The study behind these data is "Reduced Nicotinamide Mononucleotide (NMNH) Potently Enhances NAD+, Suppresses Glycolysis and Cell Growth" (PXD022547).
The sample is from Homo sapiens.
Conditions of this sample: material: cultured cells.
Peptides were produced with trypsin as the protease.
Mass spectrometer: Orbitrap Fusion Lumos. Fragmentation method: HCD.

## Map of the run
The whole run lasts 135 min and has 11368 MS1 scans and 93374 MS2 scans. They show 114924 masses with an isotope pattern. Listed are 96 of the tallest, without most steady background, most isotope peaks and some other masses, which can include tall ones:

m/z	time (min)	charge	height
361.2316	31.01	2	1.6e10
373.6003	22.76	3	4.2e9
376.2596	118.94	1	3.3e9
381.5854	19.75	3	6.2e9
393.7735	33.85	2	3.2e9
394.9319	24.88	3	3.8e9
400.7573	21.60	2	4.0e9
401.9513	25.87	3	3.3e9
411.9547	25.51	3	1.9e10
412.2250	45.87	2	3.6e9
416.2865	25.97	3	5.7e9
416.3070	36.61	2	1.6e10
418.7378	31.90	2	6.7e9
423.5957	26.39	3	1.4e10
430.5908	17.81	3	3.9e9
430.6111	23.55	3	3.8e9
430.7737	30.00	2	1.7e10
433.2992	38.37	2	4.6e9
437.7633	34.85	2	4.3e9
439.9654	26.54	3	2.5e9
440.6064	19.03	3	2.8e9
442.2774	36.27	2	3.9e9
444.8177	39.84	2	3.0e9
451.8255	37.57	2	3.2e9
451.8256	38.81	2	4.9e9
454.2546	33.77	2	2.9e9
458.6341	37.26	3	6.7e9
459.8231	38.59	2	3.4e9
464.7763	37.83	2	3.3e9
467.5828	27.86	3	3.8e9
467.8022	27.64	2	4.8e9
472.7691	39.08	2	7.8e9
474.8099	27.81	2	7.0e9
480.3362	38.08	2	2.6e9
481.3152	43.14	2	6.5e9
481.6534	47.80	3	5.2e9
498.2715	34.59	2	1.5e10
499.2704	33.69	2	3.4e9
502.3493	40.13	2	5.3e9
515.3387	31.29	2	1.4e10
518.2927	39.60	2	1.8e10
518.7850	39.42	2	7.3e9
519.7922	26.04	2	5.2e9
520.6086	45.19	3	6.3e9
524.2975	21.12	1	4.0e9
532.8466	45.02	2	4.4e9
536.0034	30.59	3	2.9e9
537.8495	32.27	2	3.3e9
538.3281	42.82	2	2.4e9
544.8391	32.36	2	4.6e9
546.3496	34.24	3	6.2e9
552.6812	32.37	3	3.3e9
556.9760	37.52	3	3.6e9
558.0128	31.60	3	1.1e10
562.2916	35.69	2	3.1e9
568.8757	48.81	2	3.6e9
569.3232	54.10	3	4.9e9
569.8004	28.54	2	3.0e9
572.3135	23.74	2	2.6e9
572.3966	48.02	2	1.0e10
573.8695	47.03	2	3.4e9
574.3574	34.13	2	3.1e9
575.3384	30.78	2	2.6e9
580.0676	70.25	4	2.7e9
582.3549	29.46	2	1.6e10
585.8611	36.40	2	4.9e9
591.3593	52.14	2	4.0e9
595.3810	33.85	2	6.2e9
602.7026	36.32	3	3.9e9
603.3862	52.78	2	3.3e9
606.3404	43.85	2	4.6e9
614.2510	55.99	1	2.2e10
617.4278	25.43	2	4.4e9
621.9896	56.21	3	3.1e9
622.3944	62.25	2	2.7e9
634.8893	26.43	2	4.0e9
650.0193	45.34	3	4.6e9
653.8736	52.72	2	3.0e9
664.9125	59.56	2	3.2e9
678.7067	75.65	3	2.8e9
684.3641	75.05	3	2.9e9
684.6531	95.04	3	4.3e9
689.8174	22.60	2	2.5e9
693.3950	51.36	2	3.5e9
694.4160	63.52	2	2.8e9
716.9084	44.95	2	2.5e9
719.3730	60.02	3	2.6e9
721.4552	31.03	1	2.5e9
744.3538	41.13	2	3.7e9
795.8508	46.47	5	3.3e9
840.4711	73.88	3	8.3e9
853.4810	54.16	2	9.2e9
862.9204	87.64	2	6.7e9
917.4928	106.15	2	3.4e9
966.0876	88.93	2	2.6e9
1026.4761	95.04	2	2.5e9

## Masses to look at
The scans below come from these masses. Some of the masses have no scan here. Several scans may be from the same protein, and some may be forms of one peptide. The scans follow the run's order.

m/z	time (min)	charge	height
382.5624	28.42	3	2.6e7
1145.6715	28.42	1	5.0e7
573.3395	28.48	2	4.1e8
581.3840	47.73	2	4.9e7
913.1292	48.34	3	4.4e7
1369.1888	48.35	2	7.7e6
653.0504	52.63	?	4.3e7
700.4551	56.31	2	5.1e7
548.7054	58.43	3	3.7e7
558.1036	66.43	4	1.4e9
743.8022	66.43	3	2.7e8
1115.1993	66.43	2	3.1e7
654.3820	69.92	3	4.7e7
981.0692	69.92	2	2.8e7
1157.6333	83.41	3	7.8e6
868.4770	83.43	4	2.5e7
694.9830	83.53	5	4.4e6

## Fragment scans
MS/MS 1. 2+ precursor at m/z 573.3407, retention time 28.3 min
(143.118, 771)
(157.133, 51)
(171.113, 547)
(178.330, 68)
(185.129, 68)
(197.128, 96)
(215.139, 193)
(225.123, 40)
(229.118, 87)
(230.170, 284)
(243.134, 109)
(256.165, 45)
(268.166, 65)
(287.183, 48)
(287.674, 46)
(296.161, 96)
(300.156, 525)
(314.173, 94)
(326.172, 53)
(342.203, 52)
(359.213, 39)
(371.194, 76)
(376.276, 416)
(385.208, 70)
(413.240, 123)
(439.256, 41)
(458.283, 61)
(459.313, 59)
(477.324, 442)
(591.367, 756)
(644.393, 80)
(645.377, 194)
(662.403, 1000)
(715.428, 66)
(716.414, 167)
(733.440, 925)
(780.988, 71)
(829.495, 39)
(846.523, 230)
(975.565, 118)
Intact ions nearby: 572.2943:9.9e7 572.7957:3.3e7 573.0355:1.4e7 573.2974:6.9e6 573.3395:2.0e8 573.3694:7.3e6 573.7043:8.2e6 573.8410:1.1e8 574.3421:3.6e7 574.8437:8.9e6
Peak identities: y1 376.276; y2 477.324; y3 591.367; y4 662.403; y5 733.440; y6 846.523; y7 975.565; b2 171.113; b3 300.156; b4 413.240; y2-H2O 459.313; y4-H2O 644.393; y4-NH3 645.377; y5-H2O 715.428; y5-NH3 716.414; y6-NH3 829.495; a2 143.118; int(LA-CO) 157.133; int(LA) 185.129; int(EL-CO) 215.139; int(EL-H2O) 225.123; int(VE) 229.118; int(EL) 243.134; int(LAA) 256.165; int(ELA-H2O) 296.161; int(ELA) 314.173; int(VEL) 342.203; int(ELAA) 385.208; tag ion 230.170
Putative peptide: AVELAANTK[TMT6plex] (firm, 99%)
From: Transketolase (TKT, P29401)

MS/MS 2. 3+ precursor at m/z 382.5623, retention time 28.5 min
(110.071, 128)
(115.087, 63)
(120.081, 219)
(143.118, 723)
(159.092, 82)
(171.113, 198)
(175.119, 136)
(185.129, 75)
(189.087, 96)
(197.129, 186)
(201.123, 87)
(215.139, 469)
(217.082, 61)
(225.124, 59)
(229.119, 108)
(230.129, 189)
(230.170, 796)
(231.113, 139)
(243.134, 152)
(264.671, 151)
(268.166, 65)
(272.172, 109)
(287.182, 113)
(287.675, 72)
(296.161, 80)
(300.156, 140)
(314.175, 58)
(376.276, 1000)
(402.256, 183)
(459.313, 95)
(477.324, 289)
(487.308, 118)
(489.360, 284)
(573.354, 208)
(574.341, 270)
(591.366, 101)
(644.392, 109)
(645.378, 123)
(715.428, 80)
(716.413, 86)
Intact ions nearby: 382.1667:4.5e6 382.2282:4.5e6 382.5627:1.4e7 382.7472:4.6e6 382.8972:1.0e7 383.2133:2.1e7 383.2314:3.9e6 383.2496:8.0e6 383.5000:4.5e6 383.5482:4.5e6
The same neutral mass as scan 1, at another charge and at about the same time. Shared peaks include scan 1's b2, b3, y1, y2 and y3.
Peak identities: y1 376.276; y2 477.324; y3 591.366; b2 171.113; b3 300.156; y2-H2O 459.313; y3-H2O 573.354; y3-NH3 574.341; y3-H2O++ 287.182; y3-NH3++ 287.675; y4-H2O 644.392; y4-NH3 645.378; y5-H2O 715.428; y5-NH3 716.413; a2 143.118; int(LA) 185.129; int(VE-CO) 201.123; int(EL-CO) 215.139; int(EL-H2O) 225.124; int(VE) 229.119; int(EL) 243.134; tag ion 230.170
Putative peptide: AVELAANTK[TMT6plex] (firm, 99%)
From: Transketolase (TKT, P29401)

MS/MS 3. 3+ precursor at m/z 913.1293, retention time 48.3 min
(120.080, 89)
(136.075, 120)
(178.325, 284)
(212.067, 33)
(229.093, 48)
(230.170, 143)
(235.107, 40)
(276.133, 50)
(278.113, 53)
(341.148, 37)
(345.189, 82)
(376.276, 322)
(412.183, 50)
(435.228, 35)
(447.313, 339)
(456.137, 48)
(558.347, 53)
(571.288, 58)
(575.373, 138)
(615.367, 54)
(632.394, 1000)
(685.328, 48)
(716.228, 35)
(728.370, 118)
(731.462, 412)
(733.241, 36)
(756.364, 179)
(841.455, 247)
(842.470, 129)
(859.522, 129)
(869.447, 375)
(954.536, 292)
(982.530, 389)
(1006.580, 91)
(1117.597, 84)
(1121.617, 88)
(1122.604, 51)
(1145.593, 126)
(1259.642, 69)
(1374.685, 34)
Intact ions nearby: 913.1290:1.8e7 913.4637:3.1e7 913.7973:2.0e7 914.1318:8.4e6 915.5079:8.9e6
Peak identities: y1 376.276; y2 447.313; y3 575.373; y4 632.394; y5 731.462; y6 859.522; y7 1006.580; y8 1121.617; b3 345.189; b5 571.288; b6 685.328; b7 756.364; b8 869.447; b8++ 435.228; b9 982.530; b10 1145.593; b11 1259.642; y3-NH3 558.347; y4-NH3 615.367; a7 728.370; a8 841.455; a9 954.536; a10 1117.597; int(NN) 229.093; int(FQ) 276.133; int(YN) 278.113; int(PEN) 341.148; int(PENA) 412.183; immonium F 120.080; immonium Y 136.075; tag ion 230.170
Putative peptide: TSRPENAIIYNNNEDFQVGQAK[TMT6plex] (firm, 99%)
From: Transketolase (TKT, P29401)

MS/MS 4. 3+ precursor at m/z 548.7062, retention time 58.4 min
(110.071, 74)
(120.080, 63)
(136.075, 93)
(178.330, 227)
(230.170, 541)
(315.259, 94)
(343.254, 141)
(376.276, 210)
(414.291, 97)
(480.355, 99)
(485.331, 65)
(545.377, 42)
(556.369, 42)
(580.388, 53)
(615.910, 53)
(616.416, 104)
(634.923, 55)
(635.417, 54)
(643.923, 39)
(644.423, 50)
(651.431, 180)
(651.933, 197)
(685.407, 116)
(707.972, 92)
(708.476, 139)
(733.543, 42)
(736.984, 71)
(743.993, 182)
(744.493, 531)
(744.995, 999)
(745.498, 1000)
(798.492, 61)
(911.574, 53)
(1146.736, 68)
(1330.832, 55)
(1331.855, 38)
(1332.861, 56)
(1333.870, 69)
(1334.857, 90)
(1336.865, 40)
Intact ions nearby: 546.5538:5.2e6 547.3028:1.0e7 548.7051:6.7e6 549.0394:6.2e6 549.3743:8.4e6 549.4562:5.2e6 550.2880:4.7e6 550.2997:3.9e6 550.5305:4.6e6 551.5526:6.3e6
Peak identities: y1 376.276; y2 733.543; y4++ 480.355; y6++ 580.388; y7++ 615.910; y8++ 651.431; b1 343.254; b2 414.291; b3 485.331; b4 556.369; b5 685.407; b6 798.492; b7 911.574; b8++ 634.923; a1 315.259; tag ion 230.170; y8++ iso1 651.933
Putative peptide: [TMT6plex]-LAAAELLK[TMT6plex]K[TMT6plex] (firm, 99%)
From: Transketolase (TKT, P29401)

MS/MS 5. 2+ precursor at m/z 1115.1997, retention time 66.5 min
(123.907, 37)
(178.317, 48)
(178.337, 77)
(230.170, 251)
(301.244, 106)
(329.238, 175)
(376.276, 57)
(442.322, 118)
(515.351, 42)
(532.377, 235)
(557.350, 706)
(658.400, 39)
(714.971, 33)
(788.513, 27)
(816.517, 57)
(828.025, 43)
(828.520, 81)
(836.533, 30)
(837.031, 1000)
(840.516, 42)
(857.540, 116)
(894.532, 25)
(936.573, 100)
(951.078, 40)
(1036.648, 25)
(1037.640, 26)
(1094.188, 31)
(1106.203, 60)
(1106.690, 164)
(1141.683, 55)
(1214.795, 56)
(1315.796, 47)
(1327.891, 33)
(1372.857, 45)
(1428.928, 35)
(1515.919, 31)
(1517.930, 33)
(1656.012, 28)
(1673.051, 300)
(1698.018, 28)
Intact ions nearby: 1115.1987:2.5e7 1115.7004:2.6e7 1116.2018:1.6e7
Peak identities: y1 376.276; y2 532.377; y5 857.540; y6 1214.795; y7 1327.891; y8 1428.928; y8++ 714.971; y10 1673.051; y10++ 837.031; y11++ 894.532; y12++ 951.078; b1 329.238; b2 442.322; b3 557.350; b8 1372.857; b11 1698.018; y2-NH3 515.351; y5-NH3 840.516; y10-NH3 1656.012; y10-H2O++ 828.025; y10-NH3++ 828.520; a1 301.244; prec-H2O++ 1106.203; prec-NH3++ 1106.690; int(PFTIK[TMT6plex]) 816.517; tag ion 230.170
Putative peptide: [TMT6plex]-VLDPFTIK[TMT6plex]PLDRK[TMT6plex] (firm, 99%)
From: Transketolase (TKT, P29401)

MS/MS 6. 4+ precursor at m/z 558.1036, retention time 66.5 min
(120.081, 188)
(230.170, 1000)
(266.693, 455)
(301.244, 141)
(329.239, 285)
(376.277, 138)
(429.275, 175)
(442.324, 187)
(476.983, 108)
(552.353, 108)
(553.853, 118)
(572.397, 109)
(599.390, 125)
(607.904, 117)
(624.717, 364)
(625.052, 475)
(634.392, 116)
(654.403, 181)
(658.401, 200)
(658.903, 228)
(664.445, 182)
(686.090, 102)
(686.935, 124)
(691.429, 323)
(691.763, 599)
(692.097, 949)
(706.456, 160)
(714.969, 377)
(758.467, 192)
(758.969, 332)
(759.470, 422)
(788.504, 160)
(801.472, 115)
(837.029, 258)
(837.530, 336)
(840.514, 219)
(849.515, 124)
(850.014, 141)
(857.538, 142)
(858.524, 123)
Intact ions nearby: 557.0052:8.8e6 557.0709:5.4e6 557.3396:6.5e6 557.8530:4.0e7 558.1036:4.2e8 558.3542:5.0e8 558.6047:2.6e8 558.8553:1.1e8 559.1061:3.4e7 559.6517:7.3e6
The same neutral mass as scan 5, in a different charge state and at about the same time. Recurring here: that scan's b1, b2, y1, y5, y8++ and y10++.
Peak identities: y1 376.277; y2++ 266.693; y5 857.538; y5++ 429.275; y6++ 607.904; y7++ 664.445; y8++ 714.969; y8+++ 476.983; y9++ 788.504; y10++ 837.029; y12+++ 634.392; b1 329.239; b2 442.324; b4 654.403; b5 801.472; b8++ 686.935; b11++ 849.515; y5-NH3 840.514; y6-NH3++ 599.390; y8-NH3++ 706.456; a1 301.244; prec-NH3++++ 553.853; int(TIK[TMT6plex]) 572.397; immonium F 120.081; tag ion 230.170; y10++ iso1 837.530; b11++ iso1 850.014
Putative peptide: [TMT6plex]-VLDPFTIK[TMT6plex]PLDRK[TMT6plex] (firm, 99%)
From: Transketolase (TKT, P29401)

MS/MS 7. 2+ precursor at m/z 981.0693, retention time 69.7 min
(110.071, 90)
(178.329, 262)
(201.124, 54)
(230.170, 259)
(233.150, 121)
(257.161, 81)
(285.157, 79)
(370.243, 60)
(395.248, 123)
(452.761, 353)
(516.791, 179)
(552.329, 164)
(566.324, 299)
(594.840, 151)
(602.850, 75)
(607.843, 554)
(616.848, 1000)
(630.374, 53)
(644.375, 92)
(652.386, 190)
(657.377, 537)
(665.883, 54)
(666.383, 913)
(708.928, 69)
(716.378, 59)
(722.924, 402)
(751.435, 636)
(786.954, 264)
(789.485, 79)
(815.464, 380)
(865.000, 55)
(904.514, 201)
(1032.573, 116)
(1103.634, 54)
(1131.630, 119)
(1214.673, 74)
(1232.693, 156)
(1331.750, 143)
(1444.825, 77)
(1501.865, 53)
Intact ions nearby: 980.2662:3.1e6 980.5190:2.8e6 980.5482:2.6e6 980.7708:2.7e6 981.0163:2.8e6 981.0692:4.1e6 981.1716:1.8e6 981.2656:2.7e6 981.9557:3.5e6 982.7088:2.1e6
Peak identities: y2 233.150; b3 789.485; b4 904.514; b5 1032.573; b7 1232.693; b7++ 616.848; b8 1331.750; b8++ 666.383; b9++ 722.924; b10 1501.865; b10++ 751.435; b11++ 786.954; b12++ 815.464; b13++ 865.000; b7-H2O 1214.673; b7-H2O++ 607.843; b8-H2O++ 657.377; int(VT) 201.124; int(GAGV) 285.157; int(K[TMT6plex]DDQ) 716.378; tag ion 230.170
Putative peptide: [TMT6plex]-SK[TMT6plex]DDQVTVIGAGVTL (firm, 99%)
From: Transketolase (TKT, P29401)

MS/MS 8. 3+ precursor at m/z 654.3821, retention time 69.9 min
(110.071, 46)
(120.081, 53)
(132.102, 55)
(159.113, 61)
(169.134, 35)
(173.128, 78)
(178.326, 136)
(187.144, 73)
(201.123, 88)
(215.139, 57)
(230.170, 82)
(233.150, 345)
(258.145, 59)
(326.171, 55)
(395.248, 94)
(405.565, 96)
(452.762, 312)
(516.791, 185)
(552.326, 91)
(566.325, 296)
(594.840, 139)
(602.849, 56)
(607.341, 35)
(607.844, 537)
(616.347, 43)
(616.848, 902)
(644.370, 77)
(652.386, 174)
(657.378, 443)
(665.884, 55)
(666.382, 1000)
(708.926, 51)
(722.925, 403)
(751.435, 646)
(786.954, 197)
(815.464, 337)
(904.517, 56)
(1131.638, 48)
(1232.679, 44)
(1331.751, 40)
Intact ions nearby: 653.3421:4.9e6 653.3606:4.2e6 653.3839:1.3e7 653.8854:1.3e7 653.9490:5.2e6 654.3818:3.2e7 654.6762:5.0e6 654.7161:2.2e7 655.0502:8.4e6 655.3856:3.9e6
Same neutral mass as scan 7, at another charge and at about the same time. Shared peaks include that scan's b7++, b8, b8++, b9++, b10++, b11++, b12++ and y2.
Peak identities: y1 132.102; y2 233.150; b3++ 395.248; b4 904.517; b4++ 452.762; b5++ 516.791; b6 1131.638; b6++ 566.325; b7 1232.679; b7++ 616.848; b8 1331.751; b8++ 666.382; b9++ 722.925; b10++ 751.435; b11++ 786.954; b12++ 815.464; y2-H2O 215.139; b7-H2O++ 607.844; b8-H2O++ 657.378; int(VT-CO) 173.128; int(VT) 201.123; int(GVT) 258.145; tag ion 230.170
Putative peptide: [TMT6plex]-SK[TMT6plex]DDQVTVIGAGVTL (firm, 99%)
From: Transketolase (TKT, P29401)

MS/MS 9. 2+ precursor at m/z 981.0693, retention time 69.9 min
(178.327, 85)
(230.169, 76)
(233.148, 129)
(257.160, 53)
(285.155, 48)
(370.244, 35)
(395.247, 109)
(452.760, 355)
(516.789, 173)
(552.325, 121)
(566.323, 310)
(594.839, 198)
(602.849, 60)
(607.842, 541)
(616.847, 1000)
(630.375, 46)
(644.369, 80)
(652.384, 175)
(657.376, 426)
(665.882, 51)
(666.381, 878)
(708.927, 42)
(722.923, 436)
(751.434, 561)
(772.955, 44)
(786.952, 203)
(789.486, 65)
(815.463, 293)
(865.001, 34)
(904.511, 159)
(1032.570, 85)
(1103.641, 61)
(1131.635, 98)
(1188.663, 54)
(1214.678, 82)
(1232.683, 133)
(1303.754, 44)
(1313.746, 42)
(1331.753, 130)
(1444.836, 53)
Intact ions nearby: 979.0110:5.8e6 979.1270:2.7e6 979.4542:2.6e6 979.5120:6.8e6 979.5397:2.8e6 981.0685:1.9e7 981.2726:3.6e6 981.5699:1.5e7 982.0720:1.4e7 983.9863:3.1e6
Same precursor as scan 7 and at about the same time. Shared peaks include scan 7's b8, b8++, b9++, b10++, b11++, b12++, b13++ and y2.
Peak identities: y2 233.148; y7 630.375; b3 789.486; b4 904.511; b5 1032.570; b6 1131.635; b7 1232.683; b7++ 616.847; b8 1331.753; b8++ 666.381; b9 1444.836; b9++ 722.923; b10++ 751.434; b11++ 786.952; b12++ 815.463; b13++ 865.001; b7-H2O 1214.678; b7-H2O++ 607.842; b8-H2O 1313.746; b8-H2O++ 657.376; a6 1103.641; a8 1303.754; int(GAGV) 285.155; tag ion 230.169
Putative peptide: [TMT6plex]-SK[TMT6plex]DDQVTVIGAGVTL (firm, 99%)
From: Transketolase (TKT, P29401)

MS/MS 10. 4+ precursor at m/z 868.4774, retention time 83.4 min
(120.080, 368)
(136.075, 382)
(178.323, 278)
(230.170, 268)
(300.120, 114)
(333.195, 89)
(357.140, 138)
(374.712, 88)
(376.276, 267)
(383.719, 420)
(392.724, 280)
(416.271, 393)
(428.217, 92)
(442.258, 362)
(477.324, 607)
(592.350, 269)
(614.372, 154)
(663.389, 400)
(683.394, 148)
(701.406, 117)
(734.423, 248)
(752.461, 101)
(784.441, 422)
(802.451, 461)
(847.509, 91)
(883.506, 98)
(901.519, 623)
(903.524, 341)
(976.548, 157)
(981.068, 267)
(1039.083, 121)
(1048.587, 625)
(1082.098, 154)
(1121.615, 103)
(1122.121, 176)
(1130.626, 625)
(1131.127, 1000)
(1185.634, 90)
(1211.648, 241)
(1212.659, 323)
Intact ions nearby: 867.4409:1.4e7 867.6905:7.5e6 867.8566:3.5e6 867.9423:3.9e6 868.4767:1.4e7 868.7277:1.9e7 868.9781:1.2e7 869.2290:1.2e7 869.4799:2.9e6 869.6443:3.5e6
Peak identities: y1 376.276; y2 477.324; y3 592.350; y4 663.389; y5 734.423; y6 847.509; y7 976.548; y10++ 752.461; y15++ 981.068; y17++ 1082.098; y18++ 1130.626; b2 416.271; b4 614.372; b5 701.406; b6 802.451; b7 901.519; b8 1048.587; b9 1211.648; y18-H2O++ 1121.615; y18-NH3++ 1122.121; b5-H2O 683.394; b6-H2O 784.441; b7-H2O 883.506; int(PSD) 300.120; int(PSDG) 357.140; immonium F 120.080; immonium Y 136.075; tag ion 230.170; y18++ iso1 1131.127; b9 iso1 1212.659
Putative peptide: [TMT6plex]-SVPTSTVFYPSDGVATEK[TMT6plex]AVELAAN[Deamidated]TK[TMT6plex] (firm, 99%)
From: Transketolase (TKT, P29401)

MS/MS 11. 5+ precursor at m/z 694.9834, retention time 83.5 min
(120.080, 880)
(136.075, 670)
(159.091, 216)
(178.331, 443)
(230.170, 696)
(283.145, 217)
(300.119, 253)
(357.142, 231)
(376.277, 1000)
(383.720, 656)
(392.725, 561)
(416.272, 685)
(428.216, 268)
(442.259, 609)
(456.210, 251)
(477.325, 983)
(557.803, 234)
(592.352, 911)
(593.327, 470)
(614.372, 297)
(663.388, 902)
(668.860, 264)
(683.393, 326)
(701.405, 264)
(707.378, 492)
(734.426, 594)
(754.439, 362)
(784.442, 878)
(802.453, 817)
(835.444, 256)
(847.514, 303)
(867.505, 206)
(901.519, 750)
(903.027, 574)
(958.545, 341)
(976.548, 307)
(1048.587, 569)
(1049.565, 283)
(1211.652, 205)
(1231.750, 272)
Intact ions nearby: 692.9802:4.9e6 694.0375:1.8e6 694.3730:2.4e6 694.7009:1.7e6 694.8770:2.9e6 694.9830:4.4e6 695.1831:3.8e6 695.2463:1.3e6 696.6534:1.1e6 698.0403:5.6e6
The same neutral mass as scan 10, at another charge and at about the same time. The peaks in common include that scan's b9, y1, y2, y3, y4, y5, y6 and y7.
Peak identities: y1 376.277; y2 477.325; y3 592.352; y4 663.388; y5 734.426; y6 847.514; y7 976.548; y12++ 867.505; y13++ 903.027; b2 416.272; b4 614.372; b5 701.405; b6 802.453; b7 901.519; b8 1048.587; b9 1211.652; y7-H2O 958.545; b5-H2O 683.393; b6-H2O 784.442; int(PSD) 300.119; int(PSDG) 357.142; int(PSDGV) 456.210; immonium F 120.080; immonium Y 136.075; tag ion 230.170
Putative peptide: [TMT6plex]-SVPTSTVFYPSDGVATEK[TMT6plex]AVELAAN[Deamidated]TK[TMT6plex] (firm, 99%)
From: Transketolase (TKT, P29401)

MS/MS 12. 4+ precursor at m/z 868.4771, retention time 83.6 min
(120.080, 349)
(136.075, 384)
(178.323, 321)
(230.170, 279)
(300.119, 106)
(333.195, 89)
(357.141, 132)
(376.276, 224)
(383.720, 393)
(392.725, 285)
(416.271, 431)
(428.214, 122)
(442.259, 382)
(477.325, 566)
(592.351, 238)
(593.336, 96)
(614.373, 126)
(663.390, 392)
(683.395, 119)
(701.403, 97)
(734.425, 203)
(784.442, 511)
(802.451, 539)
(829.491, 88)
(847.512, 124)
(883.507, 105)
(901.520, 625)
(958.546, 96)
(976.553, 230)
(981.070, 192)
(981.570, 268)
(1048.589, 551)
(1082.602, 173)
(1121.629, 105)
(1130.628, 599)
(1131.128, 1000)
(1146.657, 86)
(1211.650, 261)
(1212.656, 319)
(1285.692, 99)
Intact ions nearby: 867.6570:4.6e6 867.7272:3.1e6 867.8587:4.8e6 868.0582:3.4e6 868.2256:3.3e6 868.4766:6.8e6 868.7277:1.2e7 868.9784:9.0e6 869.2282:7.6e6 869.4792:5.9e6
The same precursor as scan 10 and at about the same time. The peaks in common include that scan's y2, y3, y4, y5, y6, y7, y15++ and y18++.
Peak identities: y1 376.276; y2 477.325; y3 592.351; y4 663.390; y5 734.425; y6 847.512; y7 976.553; y9 1146.657; y15++ 981.070; y18++ 1130.628; y20++ 1285.692; b2 416.271; b4 614.373; b5 701.403; b6 802.451; b7 901.520; b8 1048.589; b9 1211.650; y6-H2O 829.491; y7-H2O 958.546; y18-H2O++ 1121.629; b5-H2O 683.395; b6-H2O 784.442; b7-H2O 883.507; int(PSD) 300.119; int(PSDG) 357.141; immonium F 120.080; immonium Y 136.075; tag ion 230.170; y15++ iso1 981.570; y18++ iso1 1131.128; b9 iso1 1212.656
Putative peptide: [TMT6plex]-SVPTSTVFYPSDGVATEK[TMT6plex]AVELAAN[Deamidated]TK[TMT6plex] (firm, 99%)
From: Transketolase (TKT, P29401)

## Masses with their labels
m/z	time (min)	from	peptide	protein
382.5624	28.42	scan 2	AVELAANTK[TMT6plex]	TKT
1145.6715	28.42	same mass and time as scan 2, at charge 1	AVELAANTK[TMT6plex]	TKT
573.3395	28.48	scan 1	AVELAANTK[TMT6plex]	TKT
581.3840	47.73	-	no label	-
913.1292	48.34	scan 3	TSRPENAIIYNNNEDFQVGQAK[TMT6plex]	TKT
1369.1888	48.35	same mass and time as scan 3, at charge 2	TSRPENAIIYNNNEDFQVGQAK[TMT6plex]	TKT
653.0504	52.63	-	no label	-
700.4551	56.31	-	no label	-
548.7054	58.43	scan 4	[TMT6plex]-LAAAELLK[TMT6plex]K[TMT6plex]	TKT
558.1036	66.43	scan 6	[TMT6plex]-VLDPFTIK[TMT6plex]PLDRK[TMT6plex]	TKT
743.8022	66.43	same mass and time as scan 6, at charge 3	[TMT6plex]-VLDPFTIK[TMT6plex]PLDRK[TMT6plex]	TKT
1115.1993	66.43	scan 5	[TMT6plex]-VLDPFTIK[TMT6plex]PLDRK[TMT6plex]	TKT
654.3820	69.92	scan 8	[TMT6plex]-SK[TMT6plex]DDQVTVIGAGVTL	TKT
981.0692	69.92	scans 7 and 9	[TMT6plex]-SK[TMT6plex]DDQVTVIGAGVTL	TKT
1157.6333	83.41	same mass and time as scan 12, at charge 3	[TMT6plex]-SVPTSTVFYPSDGVATEK[TMT6plex]AVELAAN[Deamidated]TK[TMT6plex]	TKT
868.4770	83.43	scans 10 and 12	[TMT6plex]-SVPTSTVFYPSDGVATEK[TMT6plex]AVELAAN[Deamidated]TK[TMT6plex]	TKT
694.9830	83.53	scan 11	[TMT6plex]-SVPTSTVFYPSDGVATEK[TMT6plex]AVELAAN[Deamidated]TK[TMT6plex]	TKT

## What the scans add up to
- Scans 1, 2, 3, 4, 5, 6, 7, 8, 9, 10, 11 and 12: 6 peptides of Transketolase (TKT, P29401). These scans cover residues 439-465, 472-493, 498-512, 516-524 and 531-543 of its 623 residues.